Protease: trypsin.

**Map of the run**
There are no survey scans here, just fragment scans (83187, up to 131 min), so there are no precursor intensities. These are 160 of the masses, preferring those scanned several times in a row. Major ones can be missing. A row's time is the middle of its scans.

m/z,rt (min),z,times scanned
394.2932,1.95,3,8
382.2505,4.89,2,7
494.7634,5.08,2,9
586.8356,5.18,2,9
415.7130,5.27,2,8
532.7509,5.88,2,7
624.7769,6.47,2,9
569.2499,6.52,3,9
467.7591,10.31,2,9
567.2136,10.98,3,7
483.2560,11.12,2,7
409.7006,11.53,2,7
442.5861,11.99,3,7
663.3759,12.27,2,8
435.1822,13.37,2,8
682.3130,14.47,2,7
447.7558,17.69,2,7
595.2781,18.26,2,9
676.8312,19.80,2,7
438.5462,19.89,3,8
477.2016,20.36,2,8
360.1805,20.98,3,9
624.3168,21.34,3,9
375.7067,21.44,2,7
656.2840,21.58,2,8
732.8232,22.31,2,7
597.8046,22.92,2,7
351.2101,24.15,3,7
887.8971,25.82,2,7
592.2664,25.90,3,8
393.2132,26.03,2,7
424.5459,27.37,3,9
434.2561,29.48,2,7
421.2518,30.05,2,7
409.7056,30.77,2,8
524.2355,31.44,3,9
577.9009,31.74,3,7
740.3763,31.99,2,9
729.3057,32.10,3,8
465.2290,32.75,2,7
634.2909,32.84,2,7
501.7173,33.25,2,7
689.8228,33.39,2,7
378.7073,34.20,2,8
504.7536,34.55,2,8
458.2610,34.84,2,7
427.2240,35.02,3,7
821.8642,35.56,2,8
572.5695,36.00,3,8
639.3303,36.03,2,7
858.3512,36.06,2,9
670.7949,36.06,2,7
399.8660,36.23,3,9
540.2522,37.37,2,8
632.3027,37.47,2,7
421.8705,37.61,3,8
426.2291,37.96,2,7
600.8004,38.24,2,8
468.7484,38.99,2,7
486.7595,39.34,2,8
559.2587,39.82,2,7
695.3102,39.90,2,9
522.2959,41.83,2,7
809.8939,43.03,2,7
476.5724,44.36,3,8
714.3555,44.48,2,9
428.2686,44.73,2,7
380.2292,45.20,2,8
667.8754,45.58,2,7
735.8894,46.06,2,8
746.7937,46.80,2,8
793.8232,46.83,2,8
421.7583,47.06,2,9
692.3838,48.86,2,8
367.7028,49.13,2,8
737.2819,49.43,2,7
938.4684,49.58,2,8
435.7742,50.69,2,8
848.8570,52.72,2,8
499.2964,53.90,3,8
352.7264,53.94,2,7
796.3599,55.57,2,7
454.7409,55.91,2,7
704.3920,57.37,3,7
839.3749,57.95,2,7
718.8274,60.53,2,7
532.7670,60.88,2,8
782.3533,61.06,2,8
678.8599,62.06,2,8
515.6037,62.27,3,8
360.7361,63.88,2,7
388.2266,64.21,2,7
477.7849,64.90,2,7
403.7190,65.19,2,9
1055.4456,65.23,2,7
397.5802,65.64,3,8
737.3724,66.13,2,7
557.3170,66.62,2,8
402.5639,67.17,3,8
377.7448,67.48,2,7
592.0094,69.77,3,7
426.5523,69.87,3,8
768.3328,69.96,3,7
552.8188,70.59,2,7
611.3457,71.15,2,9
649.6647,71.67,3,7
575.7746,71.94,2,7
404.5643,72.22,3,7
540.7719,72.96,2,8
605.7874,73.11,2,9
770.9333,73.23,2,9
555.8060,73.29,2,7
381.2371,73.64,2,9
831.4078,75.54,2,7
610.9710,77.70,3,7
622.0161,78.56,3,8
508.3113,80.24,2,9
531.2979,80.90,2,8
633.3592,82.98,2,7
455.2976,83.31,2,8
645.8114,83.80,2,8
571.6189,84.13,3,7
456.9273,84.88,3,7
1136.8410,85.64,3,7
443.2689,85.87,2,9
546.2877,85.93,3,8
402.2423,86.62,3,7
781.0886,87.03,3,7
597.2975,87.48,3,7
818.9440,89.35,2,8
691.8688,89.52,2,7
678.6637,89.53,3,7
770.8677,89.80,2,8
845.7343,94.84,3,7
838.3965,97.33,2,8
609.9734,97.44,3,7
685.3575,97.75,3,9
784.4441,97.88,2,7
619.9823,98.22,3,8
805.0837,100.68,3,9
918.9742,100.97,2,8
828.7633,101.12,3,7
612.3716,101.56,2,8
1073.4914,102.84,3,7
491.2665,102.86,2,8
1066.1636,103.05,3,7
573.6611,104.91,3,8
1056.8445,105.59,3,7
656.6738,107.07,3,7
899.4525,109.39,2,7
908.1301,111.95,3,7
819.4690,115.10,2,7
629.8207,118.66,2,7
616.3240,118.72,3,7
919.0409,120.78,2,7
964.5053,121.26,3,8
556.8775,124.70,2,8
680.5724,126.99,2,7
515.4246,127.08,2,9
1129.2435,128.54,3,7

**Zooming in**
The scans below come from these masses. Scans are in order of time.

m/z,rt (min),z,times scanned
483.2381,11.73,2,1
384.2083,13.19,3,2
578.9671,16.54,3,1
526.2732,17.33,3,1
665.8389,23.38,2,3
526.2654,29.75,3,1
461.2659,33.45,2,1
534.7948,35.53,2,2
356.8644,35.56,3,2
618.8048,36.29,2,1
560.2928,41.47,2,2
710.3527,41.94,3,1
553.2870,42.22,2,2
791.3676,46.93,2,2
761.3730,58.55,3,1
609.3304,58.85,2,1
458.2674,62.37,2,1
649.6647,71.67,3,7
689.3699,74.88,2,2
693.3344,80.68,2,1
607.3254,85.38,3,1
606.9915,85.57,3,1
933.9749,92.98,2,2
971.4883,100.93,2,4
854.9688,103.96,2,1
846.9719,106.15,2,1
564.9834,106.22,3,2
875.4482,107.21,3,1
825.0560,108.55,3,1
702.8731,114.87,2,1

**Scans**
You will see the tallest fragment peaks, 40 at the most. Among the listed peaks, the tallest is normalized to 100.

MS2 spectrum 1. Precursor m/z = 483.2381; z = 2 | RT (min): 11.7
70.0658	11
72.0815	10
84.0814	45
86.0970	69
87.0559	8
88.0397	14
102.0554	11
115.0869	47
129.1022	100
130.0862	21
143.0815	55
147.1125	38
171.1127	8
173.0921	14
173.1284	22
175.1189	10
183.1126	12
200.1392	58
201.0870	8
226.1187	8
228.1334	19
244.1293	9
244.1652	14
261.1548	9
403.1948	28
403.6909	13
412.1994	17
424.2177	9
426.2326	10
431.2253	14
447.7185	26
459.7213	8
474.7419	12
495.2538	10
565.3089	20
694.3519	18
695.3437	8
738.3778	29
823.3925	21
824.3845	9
Explained peaks:
84.08: immonium K-NH3
88.04: immonium D
102.06: immonium E
115.09: a2
129.10: y1-H2O
130.09: y1-NH3
143.08: b2
147.11: y1
244.13: a3
403.19: y6-H2O^2+
403.69: y6-NH3^2+
412.20: y6^2+
447.72: y7^2+
565.31: y4
694.35: y5
823.39: y6
Top candidate: AAEEFRDK
How sure: 99%

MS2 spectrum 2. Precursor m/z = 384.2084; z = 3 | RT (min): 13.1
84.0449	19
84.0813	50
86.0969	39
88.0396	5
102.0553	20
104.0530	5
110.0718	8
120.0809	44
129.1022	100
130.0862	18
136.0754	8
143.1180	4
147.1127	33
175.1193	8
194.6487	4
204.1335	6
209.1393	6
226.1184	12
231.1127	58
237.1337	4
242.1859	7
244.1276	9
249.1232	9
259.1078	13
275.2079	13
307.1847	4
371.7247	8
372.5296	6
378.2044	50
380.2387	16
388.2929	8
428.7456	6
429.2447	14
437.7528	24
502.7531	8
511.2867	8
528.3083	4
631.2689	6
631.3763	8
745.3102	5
Explained peaks:
84.04: immonium E-H2O
84.08: immonium K-NH3
86.10: immonium L/I
88.04: immonium D
102.06: a1
120.08: immonium F
129.10: y1-H2O
130.09: y1-NH3
147.11: y1
194.65: y3^2+
242.19: int. IK
244.13: int. DK
249.12: a2
259.11: b2-H2O
275.21: y2
307.18: y5-H2O^2+
371.72: y6-NH3^2+
378.20: parent-H2O^3+
380.24: y6^2+
388.29: y3
428.75: y7-H2O^2+
437.75: y7^2+
502.75: b8^2+
511.29: y8^2+
631.27: b5-H2O
631.38: y5
745.31: b6-H2O
Top candidate: EFDKENIKK
How sure: 95%

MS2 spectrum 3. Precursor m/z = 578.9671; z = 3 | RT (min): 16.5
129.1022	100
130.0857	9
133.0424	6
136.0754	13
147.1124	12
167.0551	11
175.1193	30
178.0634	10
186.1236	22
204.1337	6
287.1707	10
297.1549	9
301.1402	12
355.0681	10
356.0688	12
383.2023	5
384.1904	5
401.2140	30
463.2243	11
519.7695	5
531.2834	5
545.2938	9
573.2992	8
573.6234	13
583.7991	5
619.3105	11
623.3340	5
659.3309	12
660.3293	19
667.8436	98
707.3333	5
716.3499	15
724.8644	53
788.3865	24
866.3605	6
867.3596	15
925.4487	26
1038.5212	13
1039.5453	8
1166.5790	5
Explained peaks:
175.12: y1
186.12: int. GK
287.17: b3
297.15: int. PAQ
383.20: b4-H2O
384.19: b4-NH3
401.21: b4
463.22: y7^2+
519.77: y8^2+
531.28: y4
583.80: y9^2+
619.31: y10^2+
659.33: y11-NH3^2+
660.33: y5
667.84: y11^2+
716.35: y12-NH3^2+
724.86: y12^2+
788.39: y6
925.45: y7
1038.52: y8
1166.58: y9
Top candidate: TGKNPAQLHQEQVER
How sure: 99%

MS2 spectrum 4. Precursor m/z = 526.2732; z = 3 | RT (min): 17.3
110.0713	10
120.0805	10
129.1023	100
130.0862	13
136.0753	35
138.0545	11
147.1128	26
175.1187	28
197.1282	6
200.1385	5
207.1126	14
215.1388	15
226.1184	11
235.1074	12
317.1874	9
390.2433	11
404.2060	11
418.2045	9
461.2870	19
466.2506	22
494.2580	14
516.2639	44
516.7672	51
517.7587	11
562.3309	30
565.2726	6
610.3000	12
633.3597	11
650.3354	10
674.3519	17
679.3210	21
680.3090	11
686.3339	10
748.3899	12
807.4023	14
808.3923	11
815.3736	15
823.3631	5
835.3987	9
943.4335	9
Explained peaks:
175.12: y1
317.19: y6^2+
390.24: y3
461.29: y4
562.33: y5
610.30: y11^2+
633.36: y6
674.35: y12^2+
748.39: y7
943.43: b8
Top candidate: LDKINDEDATASKR via the M+1 peak
How sure: 99%

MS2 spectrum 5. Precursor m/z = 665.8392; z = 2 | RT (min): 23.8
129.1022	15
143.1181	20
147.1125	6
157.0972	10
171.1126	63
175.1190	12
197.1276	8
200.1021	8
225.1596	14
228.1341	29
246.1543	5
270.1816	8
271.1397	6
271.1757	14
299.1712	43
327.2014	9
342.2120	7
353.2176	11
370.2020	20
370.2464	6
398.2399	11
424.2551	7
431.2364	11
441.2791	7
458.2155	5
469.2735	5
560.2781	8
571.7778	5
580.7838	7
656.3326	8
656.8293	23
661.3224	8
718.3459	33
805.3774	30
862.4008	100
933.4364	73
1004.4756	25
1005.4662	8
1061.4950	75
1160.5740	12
Explained peaks:
175.12: y1
200.10: b2
246.15: y2
271.14: b3
431.24: y4
560.28: y5
656.33: parent-H2O^2+
656.83: parent-H2O^2+ isotope
Top candidate: AQATQGGREGQAR via the M+1 peak
How sure: 40%
Could also be: other (confidence 60%)

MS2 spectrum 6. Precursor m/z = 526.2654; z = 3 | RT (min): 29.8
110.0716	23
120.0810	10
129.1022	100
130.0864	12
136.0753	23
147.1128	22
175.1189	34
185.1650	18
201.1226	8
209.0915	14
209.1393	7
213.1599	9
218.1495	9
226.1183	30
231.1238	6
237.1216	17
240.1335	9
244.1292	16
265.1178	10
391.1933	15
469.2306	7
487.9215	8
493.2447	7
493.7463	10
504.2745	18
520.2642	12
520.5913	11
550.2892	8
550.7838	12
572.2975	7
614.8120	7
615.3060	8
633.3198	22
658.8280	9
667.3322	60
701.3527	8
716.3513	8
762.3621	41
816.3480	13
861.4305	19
Explained peaks:
175.12: y1
226.12: b2-H2O
244.13: b2
391.19: y3
487.92: y12^3+
504.27: y4
520.26: parent-H2O^3+
520.59: parent-NH3^3+
550.29: y9-H2O^2+
550.78: y9-NH3^2+
614.81: y10-H2O^2+
615.31: y5-H2O
633.32: y5
667.33: y11^2+
716.35: b6
762.36: y6
861.43: y7
Top candidate: DKSEQKVEELTDR
How sure: 99%

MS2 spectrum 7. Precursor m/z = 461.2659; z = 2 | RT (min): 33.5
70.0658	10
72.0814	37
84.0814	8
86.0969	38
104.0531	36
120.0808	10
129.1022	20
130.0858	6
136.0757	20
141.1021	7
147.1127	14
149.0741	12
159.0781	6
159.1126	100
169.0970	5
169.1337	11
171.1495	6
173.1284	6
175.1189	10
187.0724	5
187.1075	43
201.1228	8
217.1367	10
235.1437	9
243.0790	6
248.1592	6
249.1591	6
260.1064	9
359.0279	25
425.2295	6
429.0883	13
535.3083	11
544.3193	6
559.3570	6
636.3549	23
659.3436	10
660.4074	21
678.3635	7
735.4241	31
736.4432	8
Explained peaks:
72.08: immonium V
84.08: immonium K-NH3
86.10: immonium L/I
129.10: y1-H2O
130.09: y1-NH3
147.11: y1
159.11: a2
169.10: b2-H2O
173.13: int. VT-CO
187.11: b2
201.12: int. VT
248.16: y2
535.31: y5
636.35: y6
735.42: y7
Top candidate: SVVTSSLTK
How sure: 99%

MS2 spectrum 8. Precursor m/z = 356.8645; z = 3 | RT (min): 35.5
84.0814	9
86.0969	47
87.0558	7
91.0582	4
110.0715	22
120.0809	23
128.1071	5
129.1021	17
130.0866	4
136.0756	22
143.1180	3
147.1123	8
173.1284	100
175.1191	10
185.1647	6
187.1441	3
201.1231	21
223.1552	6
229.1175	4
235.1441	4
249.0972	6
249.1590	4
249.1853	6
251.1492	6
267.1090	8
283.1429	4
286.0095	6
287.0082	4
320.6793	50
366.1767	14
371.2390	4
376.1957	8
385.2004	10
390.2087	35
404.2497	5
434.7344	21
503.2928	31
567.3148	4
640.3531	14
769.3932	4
Explained peaks:
86.10: immonium L/I
110.07: immonium H
173.13: a2
175.12: y1
201.12: b2
223.16: int. HL-CO
229.12: int. VE
249.10: int. EH-H2O
251.15: int. HL
267.11: int. EH
320.68: y6^2+
366.18: int. VEH
376.20: y7-H2O^2+
385.20: y7^2+
390.21: y4
434.73: y8^2+
503.29: y5
640.35: y6
769.39: y7
Top candidate: SLVEHLGTGR
How sure: 99%

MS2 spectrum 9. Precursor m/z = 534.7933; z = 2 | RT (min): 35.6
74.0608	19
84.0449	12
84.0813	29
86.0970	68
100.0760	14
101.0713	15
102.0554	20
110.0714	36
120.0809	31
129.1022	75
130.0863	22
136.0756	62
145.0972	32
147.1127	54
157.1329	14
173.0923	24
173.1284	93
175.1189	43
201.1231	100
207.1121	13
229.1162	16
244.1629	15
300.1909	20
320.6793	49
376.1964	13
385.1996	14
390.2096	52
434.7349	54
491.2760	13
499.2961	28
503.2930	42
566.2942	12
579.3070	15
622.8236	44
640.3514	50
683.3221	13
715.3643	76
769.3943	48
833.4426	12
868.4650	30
Same neutral mass as scan 8, at another charge and at about the same time. Recurring here: scan 8's y1, y4, y5, y6, y6^2+, y7, y7^2+ and y8^2+.
Explained peaks:
74.06: immonium T
84.04: immonium E-H2O
86.10: immonium L/I
102.06: immonium E
110.07: immonium H
173.13: a2
175.12: y1
201.12: b2
229.12: int. VE
300.19: b3
320.68: y6^2+
376.20: y7-H2O^2+
385.20: y7^2+
390.21: y4
434.73: y8^2+
491.28: y9^2+
503.29: y5
566.29: b5
640.35: y6
769.39: y7
868.47: y8
Top candidate: SLVEHLGTGR
How sure: 99%

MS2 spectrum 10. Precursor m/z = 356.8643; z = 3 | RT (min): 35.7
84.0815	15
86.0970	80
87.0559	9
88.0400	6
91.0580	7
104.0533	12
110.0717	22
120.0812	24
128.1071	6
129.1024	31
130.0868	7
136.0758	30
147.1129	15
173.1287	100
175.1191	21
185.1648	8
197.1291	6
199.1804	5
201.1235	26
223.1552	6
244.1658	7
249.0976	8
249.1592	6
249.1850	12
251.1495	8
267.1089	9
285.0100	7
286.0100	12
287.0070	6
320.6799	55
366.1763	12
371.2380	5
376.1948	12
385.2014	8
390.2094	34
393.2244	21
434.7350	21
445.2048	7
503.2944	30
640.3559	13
The same precursor as scan 8 and at about the same time. The peaks in common include scan 8's b2, y1, y4, y5, y6, y6^2+, y7^2+ and y8^2+.
Explained peaks:
86.10: immonium L/I
110.07: immonium H
173.13: a2
175.12: y1
201.12: b2
223.16: int. HL-CO
249.10: int. EH-H2O
251.15: int. HL
267.11: int. EH
320.68: y6^2+
366.18: int. VEH
376.19: y7-H2O^2+
385.20: y7^2+
390.21: y4
434.74: y8^2+
503.29: y5
640.36: y6
Top candidate: SLVEHLGTGR
How sure: 99%

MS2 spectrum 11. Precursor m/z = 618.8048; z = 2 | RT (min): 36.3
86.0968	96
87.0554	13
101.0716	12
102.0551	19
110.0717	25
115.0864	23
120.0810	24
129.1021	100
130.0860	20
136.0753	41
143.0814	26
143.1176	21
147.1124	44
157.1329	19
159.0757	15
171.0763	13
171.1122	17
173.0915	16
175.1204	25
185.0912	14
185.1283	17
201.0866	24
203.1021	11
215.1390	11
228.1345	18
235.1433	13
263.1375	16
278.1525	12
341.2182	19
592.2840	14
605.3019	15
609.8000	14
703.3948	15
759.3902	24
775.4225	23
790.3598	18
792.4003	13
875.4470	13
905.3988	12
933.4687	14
Explained peaks: no assignments
Top candidate: no reliable match

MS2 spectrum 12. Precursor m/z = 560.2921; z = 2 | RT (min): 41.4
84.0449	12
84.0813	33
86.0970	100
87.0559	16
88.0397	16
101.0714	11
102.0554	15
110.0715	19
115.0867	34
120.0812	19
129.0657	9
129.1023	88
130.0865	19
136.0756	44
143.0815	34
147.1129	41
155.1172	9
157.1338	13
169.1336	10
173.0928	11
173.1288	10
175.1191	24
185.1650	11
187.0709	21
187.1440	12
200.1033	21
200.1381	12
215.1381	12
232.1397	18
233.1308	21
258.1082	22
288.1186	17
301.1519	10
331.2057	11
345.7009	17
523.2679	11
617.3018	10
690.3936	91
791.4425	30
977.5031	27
Explained peaks: no assignments
Top candidate: no reliable match

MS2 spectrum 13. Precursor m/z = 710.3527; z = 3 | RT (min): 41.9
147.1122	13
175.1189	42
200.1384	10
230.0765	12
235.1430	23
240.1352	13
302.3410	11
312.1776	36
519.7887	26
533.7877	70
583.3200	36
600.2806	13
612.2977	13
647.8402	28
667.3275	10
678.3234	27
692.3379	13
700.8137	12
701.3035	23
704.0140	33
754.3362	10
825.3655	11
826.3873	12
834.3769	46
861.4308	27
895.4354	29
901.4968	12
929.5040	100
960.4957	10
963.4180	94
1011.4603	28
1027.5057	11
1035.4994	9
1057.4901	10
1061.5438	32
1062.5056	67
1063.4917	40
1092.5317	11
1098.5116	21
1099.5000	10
Explained peaks:
175.12: y1
312.18: y2
533.79: b10^2+
583.32: b11^2+
600.28: y9^2+
647.84: b12^2+
704.01: parent-H2O^3+
834.38: y6
929.50: b9
963.42: y7
Top candidate: ERGITISTAHVEYETEHR via the M+1 peak
How sure: 90%

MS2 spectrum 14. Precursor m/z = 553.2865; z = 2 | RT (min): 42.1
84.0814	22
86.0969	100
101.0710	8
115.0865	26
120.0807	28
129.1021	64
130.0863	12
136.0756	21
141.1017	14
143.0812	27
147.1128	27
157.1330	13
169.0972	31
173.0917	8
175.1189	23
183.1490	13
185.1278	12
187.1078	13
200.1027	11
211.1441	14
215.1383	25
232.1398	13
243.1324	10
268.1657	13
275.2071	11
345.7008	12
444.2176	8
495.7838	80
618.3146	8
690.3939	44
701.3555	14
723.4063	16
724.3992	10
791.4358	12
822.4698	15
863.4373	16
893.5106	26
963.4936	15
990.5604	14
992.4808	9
Explained peaks:
115.09: a2
136.08: immonium Y
143.08: b2
175.12: y1
200.10: b3
232.14: y2
345.70: y6^2+
690.39: y6
791.44: y7
963.49: y9
Top candidate: AAGDTPYVVGR
How sure: 99%

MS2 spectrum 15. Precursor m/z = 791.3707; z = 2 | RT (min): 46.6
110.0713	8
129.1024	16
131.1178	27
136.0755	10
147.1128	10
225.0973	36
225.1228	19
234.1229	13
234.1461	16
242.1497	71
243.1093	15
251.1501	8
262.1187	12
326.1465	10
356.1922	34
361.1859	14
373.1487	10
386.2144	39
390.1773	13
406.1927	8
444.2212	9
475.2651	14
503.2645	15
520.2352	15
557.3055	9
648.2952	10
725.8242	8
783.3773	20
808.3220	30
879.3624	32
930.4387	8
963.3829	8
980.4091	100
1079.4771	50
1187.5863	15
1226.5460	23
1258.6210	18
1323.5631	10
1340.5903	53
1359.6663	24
Explained peaks:
129.10: y1-H2O
147.11: y1
225.12: b2-NH3
234.12: int. NF-CO
234.15: y2
242.15: b2
243.11: int. QN
262.12: int. NF
356.19: b3
361.19: int. NFV
390.18: int. QNF
406.19: y4
475.27: a4
503.26: b4
520.24: y5
648.30: y6
725.82: y13-H2O^2+
808.32: y7
879.36: y8
963.38: y9-NH3
980.41: y9
1079.48: y10
1226.55: y11
1323.56: y12-NH3
1340.59: y12
Top candidate: IQNFVTAC(cam)QNGDSK
How sure: 99%

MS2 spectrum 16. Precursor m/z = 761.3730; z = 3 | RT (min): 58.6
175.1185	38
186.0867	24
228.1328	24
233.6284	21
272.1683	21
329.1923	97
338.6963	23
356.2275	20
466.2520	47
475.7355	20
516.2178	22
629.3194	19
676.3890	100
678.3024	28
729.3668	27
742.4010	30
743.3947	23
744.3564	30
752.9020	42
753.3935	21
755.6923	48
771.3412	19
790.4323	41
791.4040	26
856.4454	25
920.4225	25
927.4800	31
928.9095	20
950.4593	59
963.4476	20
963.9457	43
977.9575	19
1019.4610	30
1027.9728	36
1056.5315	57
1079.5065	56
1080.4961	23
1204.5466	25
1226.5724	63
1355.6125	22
Explained peaks: no assignments
Top candidate: no confident match

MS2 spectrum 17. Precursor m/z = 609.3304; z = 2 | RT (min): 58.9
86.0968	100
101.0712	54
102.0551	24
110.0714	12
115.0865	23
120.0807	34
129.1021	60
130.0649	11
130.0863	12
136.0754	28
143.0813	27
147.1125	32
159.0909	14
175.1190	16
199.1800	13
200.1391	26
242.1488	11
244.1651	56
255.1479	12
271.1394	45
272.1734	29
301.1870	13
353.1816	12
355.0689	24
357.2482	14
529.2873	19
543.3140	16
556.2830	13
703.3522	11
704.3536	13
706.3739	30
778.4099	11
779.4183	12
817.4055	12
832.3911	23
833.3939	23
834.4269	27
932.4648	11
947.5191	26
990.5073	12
Explained peaks:
86.10: immonium L/I
101.07: immonium Q
102.06: immonium E
115.09: a2
129.10: y1-H2O
130.09: y1-NH3
136.08: immonium Y
143.08: b2
147.11: y1
242.15: int. QL
244.17: y2
271.14: b3
357.25: y3
529.29: y9-H2O^2+
543.31: y5
706.37: y6
817.41: y7-NH3
834.43: y7
947.52: y8
Top candidate: AAQLQYGELPK
How sure: 99%
Likely also present: VRGENFEVLC(cam)ETIKK (3+), giving b5 556.28, b6 703.35, y6 778.41, b7 832.39

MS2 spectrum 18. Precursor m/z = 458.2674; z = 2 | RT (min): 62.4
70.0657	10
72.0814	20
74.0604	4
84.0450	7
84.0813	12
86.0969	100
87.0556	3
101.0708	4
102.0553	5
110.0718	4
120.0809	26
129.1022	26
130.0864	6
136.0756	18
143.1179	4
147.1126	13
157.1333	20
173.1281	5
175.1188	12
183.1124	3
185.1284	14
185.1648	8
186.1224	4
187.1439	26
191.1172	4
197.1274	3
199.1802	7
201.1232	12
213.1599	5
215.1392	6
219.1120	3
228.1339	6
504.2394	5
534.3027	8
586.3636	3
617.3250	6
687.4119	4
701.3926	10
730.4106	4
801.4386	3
Explained peaks:
74.06: a1
86.10: immonium L/I
87.06: immonium N
175.12: y1
187.14: a2
197.13: b2-H2O
215.14: b2
586.36: y5
701.39: y6
Top candidate: TIDINAIR
How sure: 70%
Could also be: IALLEEAR via the M+1 peak (confidence 10%); other (confidence 20%)
More than one sequence is compatible with the scan.

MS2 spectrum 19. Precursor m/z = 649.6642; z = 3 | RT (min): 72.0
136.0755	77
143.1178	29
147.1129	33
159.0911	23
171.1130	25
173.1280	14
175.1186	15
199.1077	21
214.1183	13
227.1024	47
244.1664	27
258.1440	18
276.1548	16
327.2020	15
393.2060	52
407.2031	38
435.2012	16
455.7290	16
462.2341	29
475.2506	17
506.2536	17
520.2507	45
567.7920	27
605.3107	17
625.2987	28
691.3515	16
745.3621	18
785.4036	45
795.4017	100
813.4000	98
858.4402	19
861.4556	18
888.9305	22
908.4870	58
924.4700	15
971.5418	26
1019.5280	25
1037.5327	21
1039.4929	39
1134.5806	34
Explained peaks:
136.08: immonium Y
143.12: a2
147.11: y1
159.09: immonium W
171.11: b2
199.11: int. PE-CO
227.10: int. PE
258.14: y2-H2O
276.15: y2
407.20: b7^2+
455.73: b8^2+
462.23: y3
520.25: b9^2+
567.79: y9^2+
625.30: y4
785.40: a7
795.40: y6
813.40: b7
888.93: y14^2+
908.49: y7
1037.53: y8
1039.49: b9
1134.58: y9
Top candidate: VAHREGYPEIGLYWEK
How sure: 99%

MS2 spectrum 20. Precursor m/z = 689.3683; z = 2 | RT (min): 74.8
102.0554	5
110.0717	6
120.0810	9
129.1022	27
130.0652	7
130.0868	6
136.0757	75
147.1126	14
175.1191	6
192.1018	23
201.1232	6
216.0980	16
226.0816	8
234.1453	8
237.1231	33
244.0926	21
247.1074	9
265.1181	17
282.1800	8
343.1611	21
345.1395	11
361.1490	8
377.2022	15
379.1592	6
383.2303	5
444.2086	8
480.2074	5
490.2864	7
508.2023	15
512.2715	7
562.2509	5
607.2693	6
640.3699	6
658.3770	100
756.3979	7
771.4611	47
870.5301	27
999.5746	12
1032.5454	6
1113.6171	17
Explained peaks:
102.06: immonium E
129.10: y1-H2O
130.09: y1-NH3
136.08: immonium Y
147.11: y1
216.10: int. TN
226.08: int. NE-H2O
237.12: a2
244.09: int. NE
247.11: b2-H2O
265.12: b2
282.18: int. IPA
343.16: int. NEV
345.14: int. TNE
361.15: b3-H2O
377.20: y3
379.16: b3
383.23: int. PALT
444.21: int. TNEV
480.21: a4
490.29: y4
508.20: b4
512.27: int. PALTE
607.27: b5
640.37: y6-H2O
658.38: y6
771.46: y7
870.53: y8
999.57: y9
1113.62: y10
Top candidate: YTNEVIPALTEK
How sure: 99%

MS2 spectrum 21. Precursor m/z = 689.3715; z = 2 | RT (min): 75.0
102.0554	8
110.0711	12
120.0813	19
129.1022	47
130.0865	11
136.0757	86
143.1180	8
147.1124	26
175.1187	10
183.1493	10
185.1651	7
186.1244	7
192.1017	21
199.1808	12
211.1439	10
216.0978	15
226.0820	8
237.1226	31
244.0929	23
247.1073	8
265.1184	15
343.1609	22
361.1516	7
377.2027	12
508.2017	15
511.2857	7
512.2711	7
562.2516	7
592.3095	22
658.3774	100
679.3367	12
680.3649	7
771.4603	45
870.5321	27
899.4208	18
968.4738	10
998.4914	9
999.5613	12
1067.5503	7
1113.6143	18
Same precursor as scan 20 and at about the same time. Shared peaks include scan 20's b4, y1, y3, y6, y7, y8, y9 and y10.
Explained peaks:
102.06: immonium E
129.10: y1-H2O
130.09: y1-NH3
136.08: immonium Y
147.11: y1
183.15: int. IP-CO
211.14: int. IP
216.10: int. TN
226.08: int. NE-H2O
237.12: a2
244.09: int. NE
247.11: b2-H2O
265.12: b2
343.16: int. NEV
361.15: b3-H2O
377.20: y3
508.20: b4
512.27: int. PALTE
658.38: y6
680.36: parent-H2O^2+
771.46: y7
870.53: y8
999.56: y9
1113.61: y10
Top candidate: YTNEVIPALTEK
How sure: 90%

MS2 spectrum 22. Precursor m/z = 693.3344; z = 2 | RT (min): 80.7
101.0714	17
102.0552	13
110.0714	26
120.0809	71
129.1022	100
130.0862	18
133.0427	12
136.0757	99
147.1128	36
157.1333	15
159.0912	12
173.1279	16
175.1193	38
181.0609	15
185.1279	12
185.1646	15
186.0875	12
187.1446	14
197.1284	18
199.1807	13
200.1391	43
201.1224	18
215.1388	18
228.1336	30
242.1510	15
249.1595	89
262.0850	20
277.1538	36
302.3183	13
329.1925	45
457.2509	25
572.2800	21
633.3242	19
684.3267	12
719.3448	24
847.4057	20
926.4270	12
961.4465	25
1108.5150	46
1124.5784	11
Explained peaks:
101.07: immonium Q
120.08: immonium F
136.08: immonium Y
175.12: y1
249.16: a2
277.15: b2
329.19: y3
457.25: y4
572.28: y5
684.33: parent-NH3^2+
719.34: y6
847.41: y7
961.45: y8
1108.52: y9
Top candidate: YIFNQFDQPGR via the M+1 peak
How sure: 99%

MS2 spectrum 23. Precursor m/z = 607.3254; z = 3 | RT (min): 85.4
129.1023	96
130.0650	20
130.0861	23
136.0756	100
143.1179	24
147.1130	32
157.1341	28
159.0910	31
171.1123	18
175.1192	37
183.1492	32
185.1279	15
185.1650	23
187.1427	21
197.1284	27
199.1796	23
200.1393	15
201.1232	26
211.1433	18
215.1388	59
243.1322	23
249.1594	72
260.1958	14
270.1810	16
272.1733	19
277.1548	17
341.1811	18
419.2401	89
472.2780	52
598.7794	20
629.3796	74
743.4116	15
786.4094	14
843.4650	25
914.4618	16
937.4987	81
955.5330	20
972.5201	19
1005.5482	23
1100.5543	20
Explained peaks:
175.12: y1
215.14: a2
243.13: b2
341.18: b6-H2O^2+
419.24: y3
629.38: y5
743.41: y6
972.52: y9
Top candidate: ELVDNKFGTANPIPFR via the M+2 peak
How sure: 90%

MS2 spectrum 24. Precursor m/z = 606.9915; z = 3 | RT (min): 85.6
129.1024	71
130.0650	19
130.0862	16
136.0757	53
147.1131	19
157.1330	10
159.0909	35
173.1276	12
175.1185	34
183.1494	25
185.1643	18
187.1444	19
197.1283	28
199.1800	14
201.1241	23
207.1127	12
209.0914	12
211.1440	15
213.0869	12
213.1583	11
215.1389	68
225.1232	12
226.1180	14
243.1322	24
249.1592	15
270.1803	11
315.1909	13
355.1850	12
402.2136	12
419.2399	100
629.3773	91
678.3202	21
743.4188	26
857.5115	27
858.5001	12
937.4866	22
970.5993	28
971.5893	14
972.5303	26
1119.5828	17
Explained peaks:
175.12: y1
183.15: int. PI-CO
185.16: int. LV-CO
211.14: int. PI
213.16: int. LV
215.14: a2
225.12: b2-H2O
243.13: b2
315.19: y5^2+
402.21: y3-NH3
419.24: y3
629.38: y5
743.42: y6
972.53: y9
1119.58: y10
Top candidate: ELVDNKFGTANPIPFR via the M+1 peak
How sure: 90%

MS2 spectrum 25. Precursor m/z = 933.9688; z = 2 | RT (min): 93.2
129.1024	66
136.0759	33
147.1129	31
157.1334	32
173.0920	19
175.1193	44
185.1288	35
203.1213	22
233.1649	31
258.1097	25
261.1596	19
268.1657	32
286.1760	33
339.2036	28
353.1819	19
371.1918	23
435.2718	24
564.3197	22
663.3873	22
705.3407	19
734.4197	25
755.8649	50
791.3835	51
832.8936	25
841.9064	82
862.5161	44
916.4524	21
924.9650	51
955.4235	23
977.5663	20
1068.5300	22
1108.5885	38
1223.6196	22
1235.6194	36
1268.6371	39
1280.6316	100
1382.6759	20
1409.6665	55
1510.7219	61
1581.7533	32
Explained peaks:
157.13: a2
173.09: int. TA
175.12: y1
185.13: b2
233.16: int. FL-CO
261.16: int. FL
268.17: b3-H2O
286.18: b3
339.20: b4-H2O
435.27: y3
564.32: y4
663.39: y5
705.34: y12^2+
734.42: y6
755.86: y13^2+
791.38: y14^2+
841.91: y15^2+
862.52: y7
924.97: parent-H2O^2+
1108.59: y9
1223.62: y10
1280.63: y11
1409.67: y12
1510.72: y13
1581.75: y14
Top candidate: ALTATEGDMDKAVEFLR
How sure: 99%

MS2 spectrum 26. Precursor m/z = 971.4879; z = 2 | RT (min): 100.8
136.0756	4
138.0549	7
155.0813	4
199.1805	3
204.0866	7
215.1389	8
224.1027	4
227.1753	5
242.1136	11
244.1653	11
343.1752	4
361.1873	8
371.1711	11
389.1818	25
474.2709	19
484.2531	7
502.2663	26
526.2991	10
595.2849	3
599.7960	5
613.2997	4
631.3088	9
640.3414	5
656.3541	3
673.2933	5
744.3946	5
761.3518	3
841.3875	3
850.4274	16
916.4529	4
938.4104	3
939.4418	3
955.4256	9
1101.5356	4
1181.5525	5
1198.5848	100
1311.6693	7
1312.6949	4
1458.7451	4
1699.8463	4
Explained peaks:
155.08: int. PG
215.14: a2
224.10: int. PGS-H2O
242.11: int. PGS
244.17: y2
389.18: int. PGSF
502.27: int. PGSFI
526.30: y5
599.80: y11^2+
613.30: b6-H2O
631.31: b6
640.34: y6
673.29: int. PGQFEN
744.39: b7
850.43: y16^2+
916.45: y8
1101.54: y10
1181.55: y11-NH3
1198.58: y11
1311.67: y12
1458.75: y13
1699.85: y16
Top candidate: EIPGSFIPGQFENPANPK
How sure: 99%

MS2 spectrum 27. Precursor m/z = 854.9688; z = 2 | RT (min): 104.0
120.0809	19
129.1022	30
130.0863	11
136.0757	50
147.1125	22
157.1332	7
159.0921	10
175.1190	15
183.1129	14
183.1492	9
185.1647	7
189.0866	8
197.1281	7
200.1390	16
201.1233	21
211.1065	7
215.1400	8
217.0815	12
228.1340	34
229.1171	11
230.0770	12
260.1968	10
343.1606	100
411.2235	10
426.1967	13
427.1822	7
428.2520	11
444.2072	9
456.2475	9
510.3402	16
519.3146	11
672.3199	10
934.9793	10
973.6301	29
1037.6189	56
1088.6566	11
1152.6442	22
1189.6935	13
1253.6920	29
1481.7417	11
Explained peaks:
129.10: y1-H2O
130.09: y1-NH3
147.11: y1
189.09: int. TD-CO
197.13: int. PV
200.14: a2
201.12: int. DL-CO
211.11: b2-NH3
215.14: int. LT
217.08: int. TD
228.13: b2
229.12: int. DL
230.08: int. ND
260.20: y2
343.16: b3
428.25: a4
444.21: int. NDLT
456.25: b4
510.34: y4
519.31: y9^2+
672.32: b6
1037.62: y9
1152.64: y10
1189.69: y11-CH4SO
1253.69: y11
Top candidate: INDLTDPVM(ox)LAHLLK
How sure: 99%

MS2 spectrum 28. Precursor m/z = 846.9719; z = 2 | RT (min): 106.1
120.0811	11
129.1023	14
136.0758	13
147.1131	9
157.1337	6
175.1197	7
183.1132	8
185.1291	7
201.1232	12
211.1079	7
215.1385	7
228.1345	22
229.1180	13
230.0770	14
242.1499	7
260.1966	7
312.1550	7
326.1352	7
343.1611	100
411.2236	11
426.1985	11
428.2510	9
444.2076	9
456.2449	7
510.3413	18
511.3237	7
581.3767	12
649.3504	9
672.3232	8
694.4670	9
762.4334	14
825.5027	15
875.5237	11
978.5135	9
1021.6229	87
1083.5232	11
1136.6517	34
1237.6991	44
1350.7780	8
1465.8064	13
Compared with scan 27, the neutral mass is about 15.99 Da lighter. Recurring here: scan 27's b2, b3, b4, b6, y1, y2 and y4. Shifted by that mass: that scan's y9 to 1021.62, y10 to 1136.65, y11 to 1237.70.
Explained peaks:
129.10: y1-H2O
147.11: y1
157.13: int. LA-CO
185.13: int. LA
201.12: int. DL-CO
211.11: b2-NH3
215.14: int. LT
228.13: b2
229.12: int. DL
230.08: int. ND
260.20: y2
312.16: int. DPV
326.14: b3-NH3
343.16: b3
428.25: a4
444.21: int. NDLT
456.24: b4
510.34: y4
581.38: y5
649.35: int. PVMLAH
672.32: b6
694.47: y6
825.50: y7
1021.62: y9
1136.65: y10
1237.70: y11
1350.78: y12
1465.81: y13
Top candidate: INDLTDPVMLAHLLK
How sure: 99%

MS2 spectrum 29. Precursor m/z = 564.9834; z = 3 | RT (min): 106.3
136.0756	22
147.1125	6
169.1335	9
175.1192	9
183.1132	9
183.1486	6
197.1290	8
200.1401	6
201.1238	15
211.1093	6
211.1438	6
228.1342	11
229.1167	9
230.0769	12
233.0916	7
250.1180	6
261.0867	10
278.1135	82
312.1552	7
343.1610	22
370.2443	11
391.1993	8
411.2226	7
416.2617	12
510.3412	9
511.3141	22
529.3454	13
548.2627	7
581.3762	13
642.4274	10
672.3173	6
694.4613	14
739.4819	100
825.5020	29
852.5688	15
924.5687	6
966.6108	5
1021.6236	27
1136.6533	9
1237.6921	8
The same neutral mass as scan 28, in a different charge state and at about the same time. Shared peaks include that scan's y1, y4, y5, y6, y7, y9, y10 and y11.
Explained peaks:
147.11: y1
200.14: a2
211.11: b2-NH3
228.13: b2
312.16: int. DPV
343.16: b3
510.34: y4
511.31: y9^2+
581.38: y5
672.32: b6
694.46: y6
825.50: y7
924.57: y8
1021.62: y9
1136.65: y10
1237.69: y11
Top candidate: INDLTDPVMLAHLLK
How sure: 99%

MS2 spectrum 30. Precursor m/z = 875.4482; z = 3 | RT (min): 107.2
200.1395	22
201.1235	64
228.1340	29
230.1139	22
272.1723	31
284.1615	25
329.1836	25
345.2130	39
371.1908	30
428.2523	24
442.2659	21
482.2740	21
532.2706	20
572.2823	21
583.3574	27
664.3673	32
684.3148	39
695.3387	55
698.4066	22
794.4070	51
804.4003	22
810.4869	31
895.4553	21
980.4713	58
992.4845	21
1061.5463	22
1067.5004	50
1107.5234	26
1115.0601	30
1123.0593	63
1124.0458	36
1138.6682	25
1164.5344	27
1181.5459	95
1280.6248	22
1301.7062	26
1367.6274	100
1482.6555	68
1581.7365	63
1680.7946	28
Explained peaks:
201.12: b2
329.18: int. TQV
345.21: y3
371.19: b4-H2O
428.25: int. TQVV
442.27: int. LTQV
482.27: y4
684.31: y11^2+
698.41: b7-H2O
992.48: y8
1107.52: y9
1367.63: y11
1482.66: y12
1581.74: y13
1680.79: y14
Top candidate: TVSTILTQVVVDPYDEAFYHPTK via the M+1 peak
How sure: 90%

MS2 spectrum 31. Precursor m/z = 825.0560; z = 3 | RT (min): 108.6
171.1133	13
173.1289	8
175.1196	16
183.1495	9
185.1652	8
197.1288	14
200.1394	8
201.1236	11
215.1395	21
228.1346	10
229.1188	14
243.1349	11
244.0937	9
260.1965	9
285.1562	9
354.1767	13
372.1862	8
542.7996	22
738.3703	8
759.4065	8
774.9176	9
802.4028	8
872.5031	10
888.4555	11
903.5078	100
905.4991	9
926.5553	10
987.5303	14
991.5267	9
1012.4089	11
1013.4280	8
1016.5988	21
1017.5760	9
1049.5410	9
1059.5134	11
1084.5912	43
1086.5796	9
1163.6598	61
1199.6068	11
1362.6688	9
Explained peaks:
171.11: b2
260.20: y2
542.80: y10^2+
872.50: y8
987.53: y9
1012.41: b10
1084.59: y10
1199.61: y11
1362.67: y12
Top candidate: AVTC(cam)SDSSGFVYDPDGIDVDLLK
How sure: 90%

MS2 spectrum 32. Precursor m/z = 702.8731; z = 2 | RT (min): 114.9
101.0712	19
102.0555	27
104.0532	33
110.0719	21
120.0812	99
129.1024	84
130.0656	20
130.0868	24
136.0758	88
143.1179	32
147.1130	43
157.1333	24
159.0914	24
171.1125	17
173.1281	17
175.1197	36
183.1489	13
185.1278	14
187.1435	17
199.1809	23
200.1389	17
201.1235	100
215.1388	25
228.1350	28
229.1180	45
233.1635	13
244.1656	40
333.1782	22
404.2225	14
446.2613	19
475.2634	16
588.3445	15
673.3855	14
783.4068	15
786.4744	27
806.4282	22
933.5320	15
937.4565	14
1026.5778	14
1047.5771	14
Explained peaks:
102.06: immonium E
120.08: immonium F
129.10: y1-H2O
130.09: y1-NH3
147.11: y1
201.12: a2
229.12: b2
333.18: y3
446.26: y4
673.39: y6
786.47: y7
933.53: y8
1047.58: y9
Top candidate: DLENFLNIIADK
How sure: 99%

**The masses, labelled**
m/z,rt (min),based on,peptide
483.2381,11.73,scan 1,AAEEFRDK
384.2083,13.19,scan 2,EFDKENIKK
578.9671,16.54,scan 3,TGKNPAQLHQEQVER
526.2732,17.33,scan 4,LDKINDEDATASKR via the M+1 peak
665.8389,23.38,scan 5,AQATQGGREGQAR via the M+1 peak (only a guess)
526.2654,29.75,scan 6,DKSEQKVEELTDR
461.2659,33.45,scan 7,SVVTSSLTK
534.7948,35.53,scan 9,SLVEHLGTGR
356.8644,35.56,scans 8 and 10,SLVEHLGTGR
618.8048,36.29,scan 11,unknown
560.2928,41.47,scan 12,unknown
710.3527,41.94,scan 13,ERGITISTAHVEYETEHR via the M+1 peak
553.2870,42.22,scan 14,AAGDTPYVVGR
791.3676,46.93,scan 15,IQNFVTAC(cam)QNGDSK
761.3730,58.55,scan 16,unknown
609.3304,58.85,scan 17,AAQLQYGELPK
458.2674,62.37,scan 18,TIDINAIR (uncertain)
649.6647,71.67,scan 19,VAHREGYPEIGLYWEK
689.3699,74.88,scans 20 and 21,YTNEVIPALTEK
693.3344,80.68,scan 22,YIFNQFDQPGR via the M+1 peak
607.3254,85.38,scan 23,ELVDNKFGTANPIPFR via the M+2 peak
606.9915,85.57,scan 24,ELVDNKFGTANPIPFR via the M+1 peak
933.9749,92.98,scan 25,ALTATEGDMDKAVEFLR
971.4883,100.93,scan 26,EIPGSFIPGQFENPANPK
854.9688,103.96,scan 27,INDLTDPVM(ox)LAHLLK
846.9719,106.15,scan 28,INDLTDPVMLAHLLK
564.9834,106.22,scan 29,INDLTDPVMLAHLLK
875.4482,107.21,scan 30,TVSTILTQVVVDPYDEAFYHPTK via the M+1 peak
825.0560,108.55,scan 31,AVTC(cam)SDSSGFVYDPDGIDVDLLK
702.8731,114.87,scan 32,DLENFLNIIADK